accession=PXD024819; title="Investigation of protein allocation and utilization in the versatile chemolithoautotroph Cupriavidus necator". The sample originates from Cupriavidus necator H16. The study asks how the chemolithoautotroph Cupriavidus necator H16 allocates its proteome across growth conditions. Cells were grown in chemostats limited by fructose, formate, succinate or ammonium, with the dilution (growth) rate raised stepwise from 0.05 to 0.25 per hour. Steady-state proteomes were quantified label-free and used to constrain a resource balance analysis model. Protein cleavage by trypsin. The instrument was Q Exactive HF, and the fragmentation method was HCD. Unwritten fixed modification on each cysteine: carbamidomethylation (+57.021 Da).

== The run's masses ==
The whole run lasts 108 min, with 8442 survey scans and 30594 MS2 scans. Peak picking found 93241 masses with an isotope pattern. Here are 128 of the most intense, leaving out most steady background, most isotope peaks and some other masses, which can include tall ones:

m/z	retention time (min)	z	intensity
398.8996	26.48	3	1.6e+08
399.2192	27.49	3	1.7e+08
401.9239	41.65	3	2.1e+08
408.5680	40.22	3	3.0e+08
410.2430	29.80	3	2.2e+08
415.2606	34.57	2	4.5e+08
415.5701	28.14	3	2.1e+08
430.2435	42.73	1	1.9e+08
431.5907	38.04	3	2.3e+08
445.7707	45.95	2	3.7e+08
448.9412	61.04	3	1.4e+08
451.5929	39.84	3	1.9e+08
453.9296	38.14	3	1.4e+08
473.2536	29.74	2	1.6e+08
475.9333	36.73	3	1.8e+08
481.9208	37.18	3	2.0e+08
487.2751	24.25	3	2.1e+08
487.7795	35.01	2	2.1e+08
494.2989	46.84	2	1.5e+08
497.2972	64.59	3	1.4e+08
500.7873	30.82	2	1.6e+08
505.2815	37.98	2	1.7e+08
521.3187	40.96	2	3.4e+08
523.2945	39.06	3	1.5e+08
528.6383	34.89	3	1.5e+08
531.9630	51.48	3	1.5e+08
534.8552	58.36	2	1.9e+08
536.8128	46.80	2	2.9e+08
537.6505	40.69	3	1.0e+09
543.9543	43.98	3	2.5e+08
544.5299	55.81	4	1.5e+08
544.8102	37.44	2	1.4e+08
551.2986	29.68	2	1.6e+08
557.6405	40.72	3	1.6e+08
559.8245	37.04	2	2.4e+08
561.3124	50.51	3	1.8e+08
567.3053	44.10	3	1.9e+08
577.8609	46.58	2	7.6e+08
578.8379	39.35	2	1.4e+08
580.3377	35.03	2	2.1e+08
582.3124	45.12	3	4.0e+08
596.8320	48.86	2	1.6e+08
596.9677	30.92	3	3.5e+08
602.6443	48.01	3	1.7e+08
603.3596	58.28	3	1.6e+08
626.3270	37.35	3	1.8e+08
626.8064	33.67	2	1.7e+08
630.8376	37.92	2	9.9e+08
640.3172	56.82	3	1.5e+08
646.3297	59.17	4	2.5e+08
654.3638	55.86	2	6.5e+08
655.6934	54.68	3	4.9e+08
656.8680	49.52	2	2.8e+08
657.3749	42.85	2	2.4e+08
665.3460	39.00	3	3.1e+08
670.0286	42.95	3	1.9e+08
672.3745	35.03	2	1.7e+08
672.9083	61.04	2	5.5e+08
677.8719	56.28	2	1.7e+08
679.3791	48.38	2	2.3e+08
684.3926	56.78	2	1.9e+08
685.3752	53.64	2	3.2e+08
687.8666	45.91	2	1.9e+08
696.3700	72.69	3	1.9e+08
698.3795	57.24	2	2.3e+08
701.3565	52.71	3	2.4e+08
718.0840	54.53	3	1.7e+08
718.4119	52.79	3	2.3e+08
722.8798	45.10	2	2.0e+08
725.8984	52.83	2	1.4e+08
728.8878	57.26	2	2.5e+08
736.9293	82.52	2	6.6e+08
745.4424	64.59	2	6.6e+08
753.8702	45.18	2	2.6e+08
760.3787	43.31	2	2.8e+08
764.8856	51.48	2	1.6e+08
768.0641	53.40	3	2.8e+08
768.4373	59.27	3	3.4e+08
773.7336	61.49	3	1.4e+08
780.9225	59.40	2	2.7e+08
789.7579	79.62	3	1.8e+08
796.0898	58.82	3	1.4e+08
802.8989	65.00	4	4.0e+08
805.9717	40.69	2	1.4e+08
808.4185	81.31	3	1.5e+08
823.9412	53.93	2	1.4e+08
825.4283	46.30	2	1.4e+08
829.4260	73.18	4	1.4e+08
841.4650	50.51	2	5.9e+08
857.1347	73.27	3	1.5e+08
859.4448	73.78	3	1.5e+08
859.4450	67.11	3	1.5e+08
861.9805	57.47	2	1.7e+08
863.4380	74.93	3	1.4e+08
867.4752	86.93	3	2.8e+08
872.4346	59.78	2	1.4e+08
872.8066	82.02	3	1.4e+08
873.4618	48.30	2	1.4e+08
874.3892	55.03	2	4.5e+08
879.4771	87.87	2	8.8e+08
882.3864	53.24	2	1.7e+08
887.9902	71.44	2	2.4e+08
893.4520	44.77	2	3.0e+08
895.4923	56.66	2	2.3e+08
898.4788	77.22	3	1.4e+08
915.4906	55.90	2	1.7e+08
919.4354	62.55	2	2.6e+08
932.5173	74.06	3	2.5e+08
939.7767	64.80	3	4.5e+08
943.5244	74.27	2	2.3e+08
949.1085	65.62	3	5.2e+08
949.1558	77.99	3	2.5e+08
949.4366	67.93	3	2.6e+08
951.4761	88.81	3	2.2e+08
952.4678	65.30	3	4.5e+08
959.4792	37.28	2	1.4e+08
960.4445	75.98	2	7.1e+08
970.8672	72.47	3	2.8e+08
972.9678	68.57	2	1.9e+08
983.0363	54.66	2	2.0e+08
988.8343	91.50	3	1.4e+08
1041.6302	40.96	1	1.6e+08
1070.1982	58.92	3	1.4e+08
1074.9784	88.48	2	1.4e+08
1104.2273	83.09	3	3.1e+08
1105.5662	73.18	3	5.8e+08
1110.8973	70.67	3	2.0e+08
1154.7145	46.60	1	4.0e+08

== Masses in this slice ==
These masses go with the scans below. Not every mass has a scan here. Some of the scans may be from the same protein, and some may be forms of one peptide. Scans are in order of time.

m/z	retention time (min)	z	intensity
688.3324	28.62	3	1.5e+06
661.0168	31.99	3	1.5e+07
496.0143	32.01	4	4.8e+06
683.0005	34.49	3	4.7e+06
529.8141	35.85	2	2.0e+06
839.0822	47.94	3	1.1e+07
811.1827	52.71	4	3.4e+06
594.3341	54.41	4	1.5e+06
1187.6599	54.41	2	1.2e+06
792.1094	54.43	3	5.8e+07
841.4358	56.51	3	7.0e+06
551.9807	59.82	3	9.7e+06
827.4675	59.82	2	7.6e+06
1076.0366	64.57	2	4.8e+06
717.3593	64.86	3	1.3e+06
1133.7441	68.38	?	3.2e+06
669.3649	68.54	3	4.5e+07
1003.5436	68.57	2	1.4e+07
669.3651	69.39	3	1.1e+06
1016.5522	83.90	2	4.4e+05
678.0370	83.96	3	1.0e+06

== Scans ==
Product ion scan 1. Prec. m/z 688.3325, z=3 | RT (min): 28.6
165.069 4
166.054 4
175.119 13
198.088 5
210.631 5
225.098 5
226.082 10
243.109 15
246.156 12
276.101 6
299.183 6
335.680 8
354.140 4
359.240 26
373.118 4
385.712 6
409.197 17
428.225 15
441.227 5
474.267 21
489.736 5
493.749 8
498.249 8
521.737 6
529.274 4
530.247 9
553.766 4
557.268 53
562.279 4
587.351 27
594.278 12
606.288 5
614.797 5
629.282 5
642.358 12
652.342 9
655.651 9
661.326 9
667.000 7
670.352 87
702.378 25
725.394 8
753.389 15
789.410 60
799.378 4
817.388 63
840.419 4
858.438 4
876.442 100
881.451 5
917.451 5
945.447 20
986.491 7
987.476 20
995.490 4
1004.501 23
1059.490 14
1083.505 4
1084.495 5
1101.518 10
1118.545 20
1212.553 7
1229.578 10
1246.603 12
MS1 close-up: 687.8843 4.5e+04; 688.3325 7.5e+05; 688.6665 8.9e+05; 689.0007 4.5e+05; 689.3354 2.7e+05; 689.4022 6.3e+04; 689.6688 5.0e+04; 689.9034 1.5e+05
Annotation: 175.119 y1 +R | 246.156 y2 +A | 359.240 y3 +L | 474.267 y4 +D | 587.351 y5 +L | 702.378 y6 +D | 789.410 y7 +S | 876.442 y8 +S | 1004.501 y9 +Q | 1118.545 y10 +N | 1246.603 y11 +Q | 299.183 b3 +RAA | 428.225 b4 +E | 557.268 b5 +E | 670.352 b6 +L | 335.680 b6^2 | 817.388 b7 +M[+15.9949] | 409.197 b7^2 | 945.447 b8 +Q | 1059.490 b9 +N | 530.247 b9^2 | 594.278 b10^2 +Q | 858.438 y8-H2O | 986.491 y9-H2O | 987.476 y9-NH3 | 493.749 y9-H2O^2 | 1101.518 y10-NH3 | 1229.578 y11-NH3 | 614.797 y11-H2O^2 | 652.342 b6-H2O | 753.389 b7-CH4SO | 799.378 b7-H2O | 881.451 b8-CH4SO | 995.490 b9-CH4SO | 521.737 b9-NH3^2 | 629.282 b11-NH3^2 | 529.274 a5 | 642.358 a6 | 917.451 a8 | 667.000 prec-CH4SO^3 | 243.109 int(QN) | 276.101 int(M[+15.9949]Q)
Call: RAAEELM[+15.9949]QNQSSDLDLAR, probability 0.99
Protein: ATP synthase epsilon chain (atpC, Q0K5M8)

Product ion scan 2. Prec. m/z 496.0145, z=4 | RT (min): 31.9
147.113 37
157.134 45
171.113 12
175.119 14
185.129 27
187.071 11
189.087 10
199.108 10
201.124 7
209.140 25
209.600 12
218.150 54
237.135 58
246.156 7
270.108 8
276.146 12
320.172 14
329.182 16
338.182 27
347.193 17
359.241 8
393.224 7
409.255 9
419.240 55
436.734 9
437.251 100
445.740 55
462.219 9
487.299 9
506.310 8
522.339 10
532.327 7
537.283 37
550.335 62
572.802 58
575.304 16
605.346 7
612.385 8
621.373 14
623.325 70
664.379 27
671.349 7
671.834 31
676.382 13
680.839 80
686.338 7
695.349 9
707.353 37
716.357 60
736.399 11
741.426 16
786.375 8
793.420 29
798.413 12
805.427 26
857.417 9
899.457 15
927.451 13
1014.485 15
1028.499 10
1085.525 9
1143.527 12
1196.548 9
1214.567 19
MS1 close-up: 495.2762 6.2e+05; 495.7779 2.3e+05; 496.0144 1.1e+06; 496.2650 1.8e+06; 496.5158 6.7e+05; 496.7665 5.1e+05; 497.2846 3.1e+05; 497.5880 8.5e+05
Annotation: 147.113 y1 +K | 218.150 y2 +A | 347.193 y3 +E | 462.219 y4 +D | 575.304 y5 +L | 537.283 y10^2 | 572.802 y11^2 +A | 623.325 y12^2 +T | 680.839 y13^2 +D | 716.357 y14^2 +A | 237.135 b2 +HV | 338.182 b3 +T | 437.251 b4 +V | 550.335 b5 +L | 621.373 b6 +A | 736.399 b7 +D | 393.224 b11^3 | 201.124 y2-NH3 | 329.182 y3-H2O | 671.834 y13-H2O^2 | 707.353 y14-H2O^2 | 320.172 b3-H2O | 419.240 b4-H2O | 532.327 b5-H2O | 445.740 b9-H2O^2 | 209.140 a2 | 409.255 a4 | 522.339 a5 | 157.134 int(LA-CO) | 185.129 int(LA) | 187.071 int(AD)
Call: HVTVLADTAIRGGDLDEAK, probability 0.99
Protein: ATP synthase epsilon chain (atpC, Q0K5M8)

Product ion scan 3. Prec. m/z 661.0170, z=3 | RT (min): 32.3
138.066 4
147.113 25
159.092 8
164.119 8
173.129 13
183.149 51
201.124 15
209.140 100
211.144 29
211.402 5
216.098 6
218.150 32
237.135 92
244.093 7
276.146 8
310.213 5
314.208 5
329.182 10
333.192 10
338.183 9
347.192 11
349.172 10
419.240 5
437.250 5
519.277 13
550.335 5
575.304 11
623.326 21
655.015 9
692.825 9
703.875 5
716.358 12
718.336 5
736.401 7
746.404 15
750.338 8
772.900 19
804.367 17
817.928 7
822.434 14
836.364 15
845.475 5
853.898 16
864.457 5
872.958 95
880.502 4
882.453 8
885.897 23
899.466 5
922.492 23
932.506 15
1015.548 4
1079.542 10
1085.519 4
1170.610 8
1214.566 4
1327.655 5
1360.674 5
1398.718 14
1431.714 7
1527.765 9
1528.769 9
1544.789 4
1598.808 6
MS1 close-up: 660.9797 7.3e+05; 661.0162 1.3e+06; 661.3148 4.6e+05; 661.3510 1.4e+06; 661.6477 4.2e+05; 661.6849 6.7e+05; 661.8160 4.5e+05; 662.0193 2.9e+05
The same neutral mass as scan 2, at another charge and at about the same time. Shared peaks include scan 2's b5, b7, y1, y2, y3, y5, y12^2 and y14^2.
Annotation: 147.113 y1 +K | 218.150 y2 +A | 347.192 y3 +E | 575.304 y5 +LD | 804.367 y8 +GGD | 623.326 y12^2 | 1360.674 y13 +D | 1431.714 y14 +A | 716.358 y14^2 | 1544.789 y15 +L | 772.900 y15^2 | 822.434 y16^2 +V | 872.958 y17^2 +T | 922.492 y18^2 +V | 237.135 b2 +HV | 338.183 b3 +T | 437.250 b4 +V | 550.335 b5 +L | 736.401 b7 +AD | 703.875 b14^2 | 817.928 b16^2 +LD | 882.453 b17^2 +E | 201.124 y2-NH3 | 329.182 y3-H2O | 1527.765 y15-NH3 | 419.240 b4-H2O | 209.140 a2 | 655.015 prec-H2O^3 | 314.208 int(TVL) | 1528.769 y15-NH3 13C
Call: HVTVLADTAIRGGDLDEAK, probability 0.99
Protein: ATP synthase epsilon chain (atpC, Q0K5M8)
Another precursor seems to contribute: NEM[+15.9949]SVNIGISDK, 2+, precursor 661.82. Ions: 244.093 b2 | 349.172 y3 | 519.277 y5 | 746.404 y7 | 845.475 y8 | 932.506 y9 | 1079.542 y10

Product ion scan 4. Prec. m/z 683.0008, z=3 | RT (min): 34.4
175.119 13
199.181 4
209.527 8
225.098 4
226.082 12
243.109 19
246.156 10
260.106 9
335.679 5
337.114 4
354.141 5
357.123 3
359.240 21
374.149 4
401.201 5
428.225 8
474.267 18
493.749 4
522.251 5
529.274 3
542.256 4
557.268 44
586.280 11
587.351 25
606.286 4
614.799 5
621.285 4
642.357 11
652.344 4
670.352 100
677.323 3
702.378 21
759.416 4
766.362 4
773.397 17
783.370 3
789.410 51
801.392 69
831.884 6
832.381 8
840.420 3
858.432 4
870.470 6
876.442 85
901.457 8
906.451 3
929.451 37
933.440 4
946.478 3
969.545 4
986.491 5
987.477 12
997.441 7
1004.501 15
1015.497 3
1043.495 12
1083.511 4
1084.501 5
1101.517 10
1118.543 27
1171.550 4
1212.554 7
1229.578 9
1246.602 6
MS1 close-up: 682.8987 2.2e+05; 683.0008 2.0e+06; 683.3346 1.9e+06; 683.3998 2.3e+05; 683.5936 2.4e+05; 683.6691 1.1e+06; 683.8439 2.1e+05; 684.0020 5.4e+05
Against scan 1, the neutral mass is about 16.00 Da lighter. Recurring here: that scan's y4, y5, y6, y7, y8, y9, y10 and y11. Shifted by that mass, divided by the ion's charge: that scan's b7 to 801.392, b7^2 to 401.201, b8 to 929.451, b9 to 1043.495, b9^2 to 522.251.
Annotation: 175.119 y1 +R | 246.156 y2 +A | 359.240 y3 +L | 474.267 y4 +D | 587.351 y5 +L | 702.378 y6 +D | 789.410 y7 +S | 876.442 y8 +S | 1004.501 y9 +Q | 1118.543 y10 +N | 1246.602 y11 +Q | 428.225 b4 | 557.268 b5 +E | 670.352 b6 +L | 335.679 b6^2 | 801.392 b7 +M | 401.201 b7^2 | 929.451 b8 +Q | 1043.495 b9 +N | 522.251 b9^2 | 1171.550 b10 +Q | 586.280 b10^2 | 858.432 y8-H2O | 986.491 y9-H2O | 987.477 y9-NH3 | 493.749 y9-H2O^2 | 1101.517 y10-NH3 | 1229.578 y11-NH3 | 614.799 y11-H2O^2 | 652.344 b6-H2O | 621.285 b11-NH3^2 | 529.274 a5 | 642.357 a6 | 773.397 a7 | 901.457 a8 | 1015.497 a9 | 677.323 prec-NH3^3 | 243.109 int(QN) | 260.106 int(MQ) | 374.149 int(MQN)
Call: RAAEELMQNQSSDLDLAR, probability 0.99
Protein: ATP synthase epsilon chain (atpC, Q0K5M8)

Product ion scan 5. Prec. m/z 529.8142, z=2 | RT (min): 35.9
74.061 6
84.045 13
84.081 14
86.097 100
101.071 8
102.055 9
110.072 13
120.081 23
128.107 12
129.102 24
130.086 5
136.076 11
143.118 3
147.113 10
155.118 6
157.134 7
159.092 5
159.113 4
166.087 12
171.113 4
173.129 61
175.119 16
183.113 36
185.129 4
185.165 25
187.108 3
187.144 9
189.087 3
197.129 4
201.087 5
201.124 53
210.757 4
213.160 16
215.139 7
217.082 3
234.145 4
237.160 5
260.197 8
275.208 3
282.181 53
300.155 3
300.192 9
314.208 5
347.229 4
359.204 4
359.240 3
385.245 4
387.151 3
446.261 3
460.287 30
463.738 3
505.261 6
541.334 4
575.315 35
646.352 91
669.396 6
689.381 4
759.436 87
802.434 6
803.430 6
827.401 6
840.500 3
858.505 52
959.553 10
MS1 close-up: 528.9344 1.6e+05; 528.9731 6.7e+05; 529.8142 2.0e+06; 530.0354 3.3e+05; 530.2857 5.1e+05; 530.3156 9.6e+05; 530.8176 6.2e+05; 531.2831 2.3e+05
Annotation: 175.119 y1 +R | 359.240 y3 +AI | 460.287 y4 +T | 575.315 y5 +D | 646.352 y6 +A | 759.436 y7 +L | 858.505 y8 +V | 959.553 y9 +T | 201.124 b2 +VT | 300.192 b3 +V | 840.500 y8-H2O | 183.113 b2-H2O | 282.181 b3-H2O | 173.129 a2 | 157.134 int(LA-CO) | 185.129 int(LA) | 185.165 int(VL-CO) | 189.087 int(DT-CO) | 213.160 int(VL) | 217.082 int(DT) | 300.155 int(LAD) | 314.208 int(TVL) | 385.245 int(TVLA) | 74.061 imm. T | 86.097 imm. L/I
Call: VTVLADTAIR, probability 0.99
Protein: ATP synthase epsilon chain (atpC, Q0K5M8)

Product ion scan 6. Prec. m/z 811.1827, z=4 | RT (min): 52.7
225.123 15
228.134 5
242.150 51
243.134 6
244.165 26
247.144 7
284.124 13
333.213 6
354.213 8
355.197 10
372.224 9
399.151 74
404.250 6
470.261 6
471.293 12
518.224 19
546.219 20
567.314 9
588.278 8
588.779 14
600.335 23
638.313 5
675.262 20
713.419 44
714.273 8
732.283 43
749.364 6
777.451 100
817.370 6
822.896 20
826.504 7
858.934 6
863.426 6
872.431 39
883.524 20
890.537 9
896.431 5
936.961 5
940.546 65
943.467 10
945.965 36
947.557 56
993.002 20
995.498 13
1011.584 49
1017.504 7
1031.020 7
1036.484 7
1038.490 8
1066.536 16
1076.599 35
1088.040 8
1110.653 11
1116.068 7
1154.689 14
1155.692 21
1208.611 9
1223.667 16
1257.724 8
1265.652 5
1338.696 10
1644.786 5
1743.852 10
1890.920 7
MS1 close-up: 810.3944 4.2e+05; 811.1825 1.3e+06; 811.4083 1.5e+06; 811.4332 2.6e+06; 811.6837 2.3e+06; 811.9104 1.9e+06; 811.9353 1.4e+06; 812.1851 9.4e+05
Annotation: 244.165 y2 +PK | 372.224 y3 +Q | 471.293 y4 +V | 600.335 y5 +E | 713.419 y6 +L | 826.504 y7 +I | 883.524 y8 +G | 940.546 y9 +G | 1011.584 y10 +A | 1110.653 y11 +V | 1257.724 y12 +F | 1338.696 y24^2 | 242.150 b2 +IQ | 943.467 b17^2 | 993.002 b18^2 +V | 1066.536 b19^2 +F | 1116.068 b20^2 +V | 1208.611 b23^2 +AGG | 354.213 y3-H2O | 355.197 y3-NH3 | 225.123 b2-NH3 | 228.134 int(GAV) | 470.261 int(LEVQ)
Call: IQPGAVRIEKEDGSEEFVFVAGGILEVQPK, probability 0.90
Protein: ATP synthase epsilon chain (atpC, Q0K5M8)

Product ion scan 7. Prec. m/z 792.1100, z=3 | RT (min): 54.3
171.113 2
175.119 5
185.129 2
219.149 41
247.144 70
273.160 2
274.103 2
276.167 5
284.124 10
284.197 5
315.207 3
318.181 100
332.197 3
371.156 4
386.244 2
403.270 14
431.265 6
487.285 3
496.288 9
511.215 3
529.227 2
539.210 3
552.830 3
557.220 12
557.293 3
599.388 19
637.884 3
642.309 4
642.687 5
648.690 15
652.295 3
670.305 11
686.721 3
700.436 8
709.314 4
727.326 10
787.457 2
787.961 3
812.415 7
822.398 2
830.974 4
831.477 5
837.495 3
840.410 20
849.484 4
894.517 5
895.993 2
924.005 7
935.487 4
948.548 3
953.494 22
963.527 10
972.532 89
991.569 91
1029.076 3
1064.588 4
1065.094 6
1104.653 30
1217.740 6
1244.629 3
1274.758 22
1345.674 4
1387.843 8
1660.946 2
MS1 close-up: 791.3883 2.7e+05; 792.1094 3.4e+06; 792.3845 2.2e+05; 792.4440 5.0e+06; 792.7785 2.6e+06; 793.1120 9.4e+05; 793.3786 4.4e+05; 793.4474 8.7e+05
Annotation: 175.119 y1 +R | 276.167 y2 +T | 599.388 y5 +PLI | 700.436 y6 +T | 837.495 y7 +H | 894.517 y8 +G | 991.569 y9 +P | 496.288 y9^2 | 1104.653 y10 +L | 552.830 y10^2 | 1217.740 y11 +I | 1274.758 y12 +G | 637.884 y12^2 | 1387.843 y13 +L | 787.457 y15^2 +GE | 1660.946 y16 +S | 830.974 y16^2 | 924.005 y18^2 +GE | 972.532 y19^2 +P | 1029.076 y20^2 +L | 1064.588 y21^2 +A | 247.144 b2 +FV | 318.181 b3 +A | 431.265 b4 +L | 487.285 y9-H2O^2 | 963.527 y19-H2O^2 | 219.149 a2 | 403.270 a4 | 171.113 int(VA) | 185.129 int(AL) | 274.103 int(GES) | 284.124 int(PGE) | 284.197 int(VAL) | 371.156 int(PGES) | 557.220 int(PGESGE) | 787.961 y15^2 13C | 831.477 y16^2 13C | 1065.094 y21^2 13C
Call: FVALPGESGELGILPGHTPLITR, probability 0.99
Protein: ATP synthase epsilon chain (atpC, Q0K5M8)

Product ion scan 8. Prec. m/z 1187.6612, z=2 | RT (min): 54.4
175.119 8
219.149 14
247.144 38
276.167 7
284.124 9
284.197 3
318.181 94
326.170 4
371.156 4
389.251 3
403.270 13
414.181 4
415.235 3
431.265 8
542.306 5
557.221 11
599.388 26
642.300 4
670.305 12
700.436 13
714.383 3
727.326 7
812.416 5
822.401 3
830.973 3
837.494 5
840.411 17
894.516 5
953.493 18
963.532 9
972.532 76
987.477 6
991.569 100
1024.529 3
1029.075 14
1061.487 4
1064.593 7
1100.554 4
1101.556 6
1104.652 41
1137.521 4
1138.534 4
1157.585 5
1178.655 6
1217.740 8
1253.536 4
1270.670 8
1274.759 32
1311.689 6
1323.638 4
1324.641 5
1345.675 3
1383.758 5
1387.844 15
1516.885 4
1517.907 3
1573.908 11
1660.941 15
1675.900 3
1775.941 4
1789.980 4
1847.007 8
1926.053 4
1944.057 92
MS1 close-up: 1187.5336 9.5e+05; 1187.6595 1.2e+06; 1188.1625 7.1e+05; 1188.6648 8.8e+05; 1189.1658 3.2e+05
The same neutral mass as scan 7, in a different charge state and at about the same time. Shared peaks include that scan's y11, y12, y13, y16, y16^2, y19^2, y20^2 and y21^2.
Annotation: 175.119 y1 +R | 276.167 y2 +T | 389.251 y3 +I | 599.388 y5 +PL | 700.436 y6 +T | 837.494 y7 +H | 894.516 y8 +G | 991.569 y9 +P | 1104.652 y10 +L | 1217.740 y11 +I | 1274.759 y12 +G | 1387.844 y13 +L | 1516.885 y14 +E | 1573.908 y15 +G | 1660.941 y16 +S | 830.973 y16^2 | 1789.980 y17 +E | 1847.007 y18 +G | 1944.057 y19 +P | 972.532 y19^2 | 1029.075 y20^2 +L | 1064.593 y21^2 +A | 247.144 b2 +FV | 318.181 b3 +A | 431.265 b4 +L | 714.383 b7 +PGE | 987.477 b10 +SGE | 1100.554 b11 +L | 1157.585 b12 +G | 1270.670 b13 +I | 1383.758 b14 +L | 1775.941 b18 | 1926.053 y19-H2O | 963.532 y19-H2O^2 | 219.149 a2 | 403.270 a4 | 1178.655 prec-H2O^2 | 284.124 int(PGE) | 284.197 int(VAL) | 371.156 int(PGES) | 557.221 int(PGESGE)
Call: FVALPGESGELGILPGHTPLITR, probability 0.99
Protein: ATP synthase epsilon chain (atpC, Q0K5M8)

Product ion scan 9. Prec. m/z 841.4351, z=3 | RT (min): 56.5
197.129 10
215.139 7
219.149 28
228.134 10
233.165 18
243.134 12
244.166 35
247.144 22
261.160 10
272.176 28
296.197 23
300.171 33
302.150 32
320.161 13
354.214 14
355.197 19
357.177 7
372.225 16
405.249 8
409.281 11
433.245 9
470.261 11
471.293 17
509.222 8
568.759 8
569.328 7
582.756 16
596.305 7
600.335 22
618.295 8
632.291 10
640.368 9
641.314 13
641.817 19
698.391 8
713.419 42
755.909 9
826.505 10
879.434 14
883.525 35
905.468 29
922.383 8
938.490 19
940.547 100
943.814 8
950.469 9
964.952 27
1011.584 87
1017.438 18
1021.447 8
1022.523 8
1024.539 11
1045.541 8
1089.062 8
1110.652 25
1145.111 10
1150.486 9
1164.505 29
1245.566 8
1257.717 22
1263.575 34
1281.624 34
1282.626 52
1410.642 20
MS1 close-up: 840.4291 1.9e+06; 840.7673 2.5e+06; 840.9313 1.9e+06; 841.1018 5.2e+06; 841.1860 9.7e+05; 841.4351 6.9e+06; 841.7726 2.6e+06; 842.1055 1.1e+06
Annotation: 244.166 y2 +PK | 372.225 y3 +Q | 471.293 y4 +V | 600.335 y5 +E | 713.419 y6 +L | 826.505 y7 +I | 883.525 y8 +G | 940.547 y9 +G | 1011.584 y10 +A | 1110.652 y11 +V | 1257.717 y12 +F | 243.134 b2 +IE | 1017.438 b9 | 509.222 b9^2 | 1164.505 b10 +F | 582.756 b10^2 | 1263.575 b11 +V | 632.291 b11^2 | 1410.642 b12 +F | 354.214 y3-H2O | 355.197 y3-NH3 | 1245.566 b11-H2O | 215.139 a2 | 219.149 int(FV-CO) | 228.134 int(VQ) | 247.144 int(FV) | 357.177 int(EVQ) | 470.261 int(LEVQ)
Call: IEKEDGSEEFVFVAGGILEVQPK via the M+2 peak, probability 0.99
Protein: ATP synthase epsilon chain (atpC, Q0K5M8)

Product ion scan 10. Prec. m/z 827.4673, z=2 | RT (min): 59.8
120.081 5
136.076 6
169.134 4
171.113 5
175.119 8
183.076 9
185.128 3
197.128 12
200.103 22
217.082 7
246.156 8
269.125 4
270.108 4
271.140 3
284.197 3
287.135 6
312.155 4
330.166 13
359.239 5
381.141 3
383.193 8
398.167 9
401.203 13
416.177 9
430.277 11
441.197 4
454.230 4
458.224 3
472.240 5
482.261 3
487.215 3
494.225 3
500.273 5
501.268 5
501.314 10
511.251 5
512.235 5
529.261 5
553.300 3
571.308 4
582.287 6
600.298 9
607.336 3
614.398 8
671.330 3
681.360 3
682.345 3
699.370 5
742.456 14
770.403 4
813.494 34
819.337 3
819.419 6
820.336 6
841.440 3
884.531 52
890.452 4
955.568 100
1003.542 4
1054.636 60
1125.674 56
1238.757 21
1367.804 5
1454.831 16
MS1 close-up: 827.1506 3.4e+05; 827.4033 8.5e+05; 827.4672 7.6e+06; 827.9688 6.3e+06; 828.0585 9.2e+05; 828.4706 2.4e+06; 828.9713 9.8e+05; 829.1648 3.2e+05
Annotation: 175.119 y1 +R | 246.156 y2 +A | 359.239 y3 +I | 430.277 y4 +A | 501.314 y5 +A | 614.398 y6 +L | 742.456 y7 +Q | 813.494 y8 +A | 884.531 y9 +A | 955.568 y10 +A | 1054.636 y11 +V | 1125.674 y12 +A | 1238.757 y13 +L | 1367.804 y14 +E | 1454.831 y15 +S | 200.103 b2 +AQ | 287.135 b3 +S | 416.177 b4 +E | 529.261 b5 +L | 600.298 b6 +A | 699.370 b7 +V | 770.403 b8 +A | 841.440 b9 +A | 183.076 b2-NH3 | 269.125 b3-H2O | 270.108 b3-NH3 | 398.167 b4-H2O | 511.251 b5-H2O | 512.235 b5-NH3 | 582.287 b6-H2O | 681.360 b7-H2O | 682.345 b7-NH3 | 501.268 a5 | 171.113 int(AV) | 185.128 int(LA) | 217.082 int(SE) | 271.140 int(AAQ) | 284.197 int(LAV) | 312.155 int(SEL-H2O) | 330.166 int(SEL) | 401.203 int(SELA) | 458.224 int(QSEL)
Call: AQSELAVAAAQLAAIAR, probability 0.99
Protein: ATP synthase epsilon chain (atpC, Q0K5M8)

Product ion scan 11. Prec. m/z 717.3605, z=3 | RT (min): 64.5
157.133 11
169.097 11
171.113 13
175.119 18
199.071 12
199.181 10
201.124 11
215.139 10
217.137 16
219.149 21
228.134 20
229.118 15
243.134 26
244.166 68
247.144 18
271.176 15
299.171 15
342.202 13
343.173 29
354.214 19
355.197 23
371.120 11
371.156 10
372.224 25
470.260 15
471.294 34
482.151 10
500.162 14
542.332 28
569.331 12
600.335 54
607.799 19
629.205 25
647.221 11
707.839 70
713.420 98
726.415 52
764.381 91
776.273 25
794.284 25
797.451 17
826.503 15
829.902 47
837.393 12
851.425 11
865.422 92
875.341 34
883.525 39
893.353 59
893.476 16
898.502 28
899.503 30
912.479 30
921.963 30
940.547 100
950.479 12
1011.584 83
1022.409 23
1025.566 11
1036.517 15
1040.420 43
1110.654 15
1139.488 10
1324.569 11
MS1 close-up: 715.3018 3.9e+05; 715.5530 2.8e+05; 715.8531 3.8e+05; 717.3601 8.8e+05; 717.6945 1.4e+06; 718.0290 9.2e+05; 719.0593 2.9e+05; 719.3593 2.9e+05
Compared with scan 6, the neutral mass is about 1091.64 Da lighter. The peaks in common include scan 6's y4, y5, y6, y7, y8, y9, y10 and y11.
Annotation: 244.166 y2 +PK | 372.224 y3 +Q | 471.294 y4 +V | 600.335 y5 +E | 713.420 y6 +L | 826.503 y7 +I | 883.525 y8 +G | 940.547 y9 +G | 1011.584 y10 +A | 1110.654 y11 +V | 647.221 b6 | 794.284 b7 +F | 893.353 b8 +V | 1040.420 b9 +F | 1139.488 b10 +V | 1324.569 b13 +AGG | 354.214 y3-H2O | 355.197 y3-NH3 | 371.120 b4-H2O | 500.162 b5-H2O | 629.205 b6-H2O | 776.273 b7-H2O | 875.341 b8-H2O | 1022.409 b9-H2O | 171.113 int(VA) | 201.124 int(EV-CO) | 215.139 int(LE-CO) | 219.149 int(FV-CO) | 228.134 int(VQ) | 229.118 int(EV) | 243.134 int(LE) | 247.144 int(FV) | 299.171 int(AGGI) | 342.202 int(LEV) | 470.260 int(LEVQ)
Call: EDGSEEFVFVAGGILEVQPK, probability 0.99
Protein: ATP synthase epsilon chain (atpC, Q0K5M8)

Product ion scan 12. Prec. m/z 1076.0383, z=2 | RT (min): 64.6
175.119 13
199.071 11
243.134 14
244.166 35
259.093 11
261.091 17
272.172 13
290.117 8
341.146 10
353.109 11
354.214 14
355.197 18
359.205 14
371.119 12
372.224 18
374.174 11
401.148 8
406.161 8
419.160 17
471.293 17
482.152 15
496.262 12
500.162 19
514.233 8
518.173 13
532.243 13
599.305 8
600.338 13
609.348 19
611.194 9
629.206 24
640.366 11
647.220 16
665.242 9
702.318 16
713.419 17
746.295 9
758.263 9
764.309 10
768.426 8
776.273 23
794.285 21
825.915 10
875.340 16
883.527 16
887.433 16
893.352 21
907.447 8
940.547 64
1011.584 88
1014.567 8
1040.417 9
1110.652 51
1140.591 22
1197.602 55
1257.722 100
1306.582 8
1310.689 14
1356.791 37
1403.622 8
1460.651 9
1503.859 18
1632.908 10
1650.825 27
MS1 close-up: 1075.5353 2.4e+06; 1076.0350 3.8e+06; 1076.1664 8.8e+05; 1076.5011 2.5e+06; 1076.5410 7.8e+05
Annotation: 244.166 y2 +PK | 372.224 y3 +Q | 471.293 y4 +V | 600.338 y5 +E | 713.419 y6 +L | 883.527 y8 +GI | 940.547 y9 +G | 1011.584 y10 +A | 1110.652 y11 +V | 1257.722 y12 +F | 1356.791 y13 +V | 1503.859 y14 +F | 1632.908 y15 +E | 518.173 b5 | 647.220 b6 +E | 794.285 b7 +F | 893.352 b8 +V | 1040.417 b9 +F | 354.214 y3-H2O | 355.197 y3-NH3 | 371.119 b4-H2O | 500.162 b5-H2O | 629.206 b6-H2O | 776.273 b7-H2O | 875.340 b8-H2O | 243.134 int(LE) | 259.093 int(EE) | 406.161 int(EEF)
Call: EDGSEEFVFVAGGILEVQPK via the M+1 peak, probability 0.99
Protein: ATP synthase epsilon chain (atpC, Q0K5M8)

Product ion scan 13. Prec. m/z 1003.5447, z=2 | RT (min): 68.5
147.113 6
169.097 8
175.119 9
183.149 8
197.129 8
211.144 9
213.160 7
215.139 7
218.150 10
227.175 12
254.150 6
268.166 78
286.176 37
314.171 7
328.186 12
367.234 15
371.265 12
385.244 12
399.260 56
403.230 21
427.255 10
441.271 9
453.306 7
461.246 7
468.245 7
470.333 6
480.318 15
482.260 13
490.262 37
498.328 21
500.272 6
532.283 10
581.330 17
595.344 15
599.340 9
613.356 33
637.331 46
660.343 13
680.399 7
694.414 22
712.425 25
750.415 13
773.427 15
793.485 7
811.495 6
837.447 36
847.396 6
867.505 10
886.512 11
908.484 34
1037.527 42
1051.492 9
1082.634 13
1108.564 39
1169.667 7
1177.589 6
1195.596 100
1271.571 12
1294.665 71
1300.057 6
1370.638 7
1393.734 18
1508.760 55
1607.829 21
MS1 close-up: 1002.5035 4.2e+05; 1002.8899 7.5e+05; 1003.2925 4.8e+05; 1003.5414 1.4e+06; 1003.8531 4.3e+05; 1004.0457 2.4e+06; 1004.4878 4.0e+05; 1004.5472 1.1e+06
Annotation: 147.113 y1 +K | 218.150 y2 +A | 403.230 y4 +GQ | 490.262 y5 +S | 637.331 y6 +F | 750.415 y7 +I | 837.447 y8 +S | 908.484 y9 +A | 1037.527 y10 +E | 1108.564 y11 +A | 1195.596 y12 +S | 1294.665 y13 +V | 1393.734 y14 +V | 1508.760 y15 +D | 1607.829 y16 +V | 286.176 b3 +ATI | 399.260 b4 +L | 498.328 b5 +V | 613.356 b6 +D | 712.425 b7 +V | 811.495 b8 +V | 1177.589 y12-H2O | 268.166 b3-H2O | 480.318 b5-H2O | 595.344 b6-H2O | 694.414 b7-H2O | 793.485 b8-H2O | 371.265 a4 | 470.333 a5 | 197.129 int(TI-H2O) | 213.160 int(LV) | 215.139 int(TI) | 227.175 int(IL) | 314.171 int(VDV) | 328.186 int(LVD) | 427.255 int(LVDV) | 441.271 int(ILVD)
Call: ATILVDVVSAEASIFSGQAK, probability 0.99
Protein: ATP synthase epsilon chain (atpC, Q0K5M8)

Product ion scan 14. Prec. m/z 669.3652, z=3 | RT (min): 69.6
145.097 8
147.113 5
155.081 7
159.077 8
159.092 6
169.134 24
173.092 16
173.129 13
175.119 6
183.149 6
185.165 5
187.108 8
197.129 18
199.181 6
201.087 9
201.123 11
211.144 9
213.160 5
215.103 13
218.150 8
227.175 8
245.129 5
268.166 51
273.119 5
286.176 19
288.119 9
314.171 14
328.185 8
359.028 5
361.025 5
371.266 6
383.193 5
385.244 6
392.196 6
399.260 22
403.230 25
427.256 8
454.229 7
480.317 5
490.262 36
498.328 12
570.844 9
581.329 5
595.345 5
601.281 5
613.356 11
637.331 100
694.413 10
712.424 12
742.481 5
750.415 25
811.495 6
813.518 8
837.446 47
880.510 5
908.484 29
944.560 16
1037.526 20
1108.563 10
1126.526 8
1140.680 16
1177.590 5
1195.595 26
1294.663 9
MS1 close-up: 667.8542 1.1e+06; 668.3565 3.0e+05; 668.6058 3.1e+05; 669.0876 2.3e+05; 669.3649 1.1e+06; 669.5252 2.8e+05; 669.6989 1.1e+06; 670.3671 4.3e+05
Same neutral mass as scan 13, in a different charge state. The peaks in common include scan 13's y6, y7, y8, y9, y10, y11, y12 and y13.
Annotation: 147.113 y1 +K | 218.150 y2 +A | 403.230 y4 +GQ | 490.262 y5 +S | 637.331 y6 +F | 750.415 y7 +I | 837.446 y8 +S | 908.484 y9 +A | 1037.526 y10 +E | 1108.563 y11 +A | 1195.595 y12 +S | 1294.663 y13 +V | 173.092 b2 +AT | 286.176 b3 +I | 399.260 b4 +L | 498.328 b5 +V | 613.356 b6 +D | 712.424 b7 +V | 811.495 b8 +V | 201.123 y2-NH3 | 1177.590 y12-H2O | 155.081 b2-H2O | 268.166 b3-H2O | 480.317 b5-H2O | 595.345 b6-H2O | 694.413 b7-H2O | 880.510 b9-H2O | 145.097 a2 | 371.266 a4 | 159.077 int(SA) | 185.165 int(LV-CO) | 187.108 int(VS) | 199.181 int(IL-CO) | 201.087 int(AE) | 213.160 int(LV) | 215.103 int(VD) | 227.175 int(IL) | 273.119 int(SGQ) | 288.119 int(SAE) | 314.171 int(VDV) | 328.185 int(LVD) | 427.256 int(LVDV)
Call: ATILVDVVSAEASIFSGQAK, probability 0.99
Protein: ATP synthase epsilon chain (atpC, Q0K5M8)

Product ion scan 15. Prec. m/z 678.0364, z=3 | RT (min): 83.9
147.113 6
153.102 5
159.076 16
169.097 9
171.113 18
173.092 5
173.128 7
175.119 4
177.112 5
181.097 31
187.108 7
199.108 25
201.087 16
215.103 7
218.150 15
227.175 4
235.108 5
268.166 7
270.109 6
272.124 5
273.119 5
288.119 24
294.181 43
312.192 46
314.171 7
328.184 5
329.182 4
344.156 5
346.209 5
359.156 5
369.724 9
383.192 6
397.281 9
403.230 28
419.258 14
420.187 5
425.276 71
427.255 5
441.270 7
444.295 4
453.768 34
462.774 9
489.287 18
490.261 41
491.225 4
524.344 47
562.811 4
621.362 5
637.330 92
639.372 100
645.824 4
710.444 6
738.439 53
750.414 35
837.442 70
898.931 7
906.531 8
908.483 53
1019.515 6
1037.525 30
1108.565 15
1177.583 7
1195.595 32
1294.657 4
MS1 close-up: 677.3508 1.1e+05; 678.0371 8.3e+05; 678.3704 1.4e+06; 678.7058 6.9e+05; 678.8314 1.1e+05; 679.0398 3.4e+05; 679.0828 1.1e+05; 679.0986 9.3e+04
Compared with scan 13, the neutral mass is about 26.01 Da heavier. The peaks in common include that scan's y6, y7, y8, y9, y10, y11, y12 and y13. Shifted by that mass: that scan's b3 to 312.192, b4 to 425.276, b5 to 524.344, b6 to 639.372, b7 to 738.439.
Annotation: 147.113 y1 +K | 218.150 y2 +A | 346.209 y3 +Q | 403.230 y4 +G | 490.261 y5 +S | 637.330 y6 +F | 750.414 y7 +I | 837.442 y8 +S | 908.483 y9 +A | 1037.525 y10 +E | 1108.565 y11 +A | 1195.595 y12 +S | 1294.657 y13 +V | 199.108 b2 +[+26.0157]-AT | 312.192 b3 +I | 425.276 b4 +L | 524.344 b5 +V | 639.372 b6 +D | 738.439 b7 +V | 329.182 y3-NH3 | 1019.515 y10-H2O | 1177.583 y12-H2O | 181.097 b2-H2O | 294.181 b3-H2O | 621.362 b6-H2O | 906.531 b9-H2O | 171.113 a2 | 397.281 a4 | 710.444 a7 | 159.076 int(SA) | 169.097 int(VS-H2O) | 173.092 int(AE-CO) | 187.108 int(VS) | 201.087 int(AE) | 215.103 int(VD) | 227.175 int(IL) | 235.108 int(FS) | 270.109 int(SAE-H2O) | 272.124 int(AEA) | 273.119 int(SGQ) | 288.119 int(SAE) | 314.171 int(VDV) | 328.184 int(LVD) | 344.156 int(SGQA) | 359.156 int(SAEA) | 420.187 int(FSGQ) | 427.255 int(LVDV) | 441.270 int(ILVD)
Call: [+26.0157]-ATILVDVVSAEASIFSGQAK, probability 0.90
Protein: ATP synthase epsilon chain (atpC, Q0K5M8)

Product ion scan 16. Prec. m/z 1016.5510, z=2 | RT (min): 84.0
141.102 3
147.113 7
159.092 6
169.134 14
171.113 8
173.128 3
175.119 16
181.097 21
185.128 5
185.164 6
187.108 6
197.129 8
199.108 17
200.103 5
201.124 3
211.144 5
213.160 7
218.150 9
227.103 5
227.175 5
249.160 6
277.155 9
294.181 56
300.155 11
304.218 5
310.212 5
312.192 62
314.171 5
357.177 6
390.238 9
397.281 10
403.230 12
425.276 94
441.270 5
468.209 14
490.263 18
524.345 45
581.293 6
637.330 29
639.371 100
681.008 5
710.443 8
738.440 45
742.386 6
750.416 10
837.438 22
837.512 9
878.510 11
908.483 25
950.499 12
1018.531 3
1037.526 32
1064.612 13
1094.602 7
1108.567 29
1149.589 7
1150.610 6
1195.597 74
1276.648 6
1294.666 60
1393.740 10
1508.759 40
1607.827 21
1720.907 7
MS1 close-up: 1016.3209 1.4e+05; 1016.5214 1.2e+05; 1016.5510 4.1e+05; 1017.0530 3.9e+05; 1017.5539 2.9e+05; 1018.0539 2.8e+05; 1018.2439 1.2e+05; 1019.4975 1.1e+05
Same neutral mass as scan 15, at another charge and at about the same time. The peaks in common include that scan's y5, y6, y7, y9, y10, y11, y12 and y13.
Annotation: 147.113 y1 +K | 218.150 y2 +A | 403.230 y4 +GQ | 490.263 y5 +S | 637.330 y6 +F | 750.416 y7 +I | 908.483 y9 +AS | 1037.526 y10 +E | 1108.567 y11 +A | 1195.597 y12 +S | 1294.666 y13 +V | 1393.740 y14 +V | 1508.759 y15 +D | 1607.827 y16 +V | 1720.907 y17 +L | 199.108 b2 +[+26.0157]-AT | 312.192 b3 +I | 425.276 b4 +L | 524.345 b5 +V | 639.371 b6 +D | 738.440 b7 +V | 837.512 b8 +V | 201.124 y2-NH3 | 1276.648 y13-H2O | 181.097 b2-H2O | 294.181 b3-H2O | 171.113 a2 | 397.281 a4 | 710.443 a7 | 185.164 int(LV-CO) | 187.108 int(VS) | 200.103 int(QA) | 213.160 int(LV) | 227.175 int(IL) | 314.171 int(VDV) | 441.270 int(ILVD)
Call: [+26.0157]-ATILVDVVSAEASIFSGQAK, probability 0.90
Protein: ATP synthase epsilon chain (atpC, Q0K5M8)

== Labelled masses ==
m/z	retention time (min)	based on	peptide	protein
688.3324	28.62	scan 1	RAAEELM[+15.9949]QNQSSDLDLAR	atpC
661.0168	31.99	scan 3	HVTVLADTAIRGGDLDEAK	atpC
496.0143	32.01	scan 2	HVTVLADTAIRGGDLDEAK	atpC
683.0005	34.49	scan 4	RAAEELMQNQSSDLDLAR	atpC
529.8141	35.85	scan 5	VTVLADTAIR	atpC
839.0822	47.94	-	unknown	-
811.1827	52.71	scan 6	IQPGAVRIEKEDGSEEFVFVAGGILEVQPK	atpC
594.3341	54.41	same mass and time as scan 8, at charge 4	FVALPGESGELGILPGHTPLITR	atpC
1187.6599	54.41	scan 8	FVALPGESGELGILPGHTPLITR	atpC
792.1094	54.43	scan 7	FVALPGESGELGILPGHTPLITR	atpC
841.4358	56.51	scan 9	IEKEDGSEEFVFVAGGILEVQPK via the M+2 peak	atpC
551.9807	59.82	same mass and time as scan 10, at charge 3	AQSELAVAAAQLAAIAR	atpC
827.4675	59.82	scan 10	AQSELAVAAAQLAAIAR	atpC
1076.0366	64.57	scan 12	EDGSEEFVFVAGGILEVQPK via the M+1 peak	atpC
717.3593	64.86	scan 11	EDGSEEFVFVAGGILEVQPK	atpC
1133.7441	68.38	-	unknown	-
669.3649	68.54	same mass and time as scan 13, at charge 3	ATILVDVVSAEASIFSGQAK	atpC
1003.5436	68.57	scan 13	ATILVDVVSAEASIFSGQAK	atpC
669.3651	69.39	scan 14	ATILVDVVSAEASIFSGQAK	atpC
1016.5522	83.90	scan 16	[+26.0157]-ATILVDVVSAEASIFSGQAK	atpC
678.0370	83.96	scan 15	[+26.0157]-ATILVDVVSAEASIFSGQAK	atpC

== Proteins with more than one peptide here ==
- Scans 1, 2, 3, 4, 5, 6, 7, 8, 9, 10, 11, 12, 13, 14, 15 and 16: 9 peptides of ATP synthase epsilon chain (atpC, Q0K5M8). These scans cover residues 2-93 and 99-133 of its 138 residues.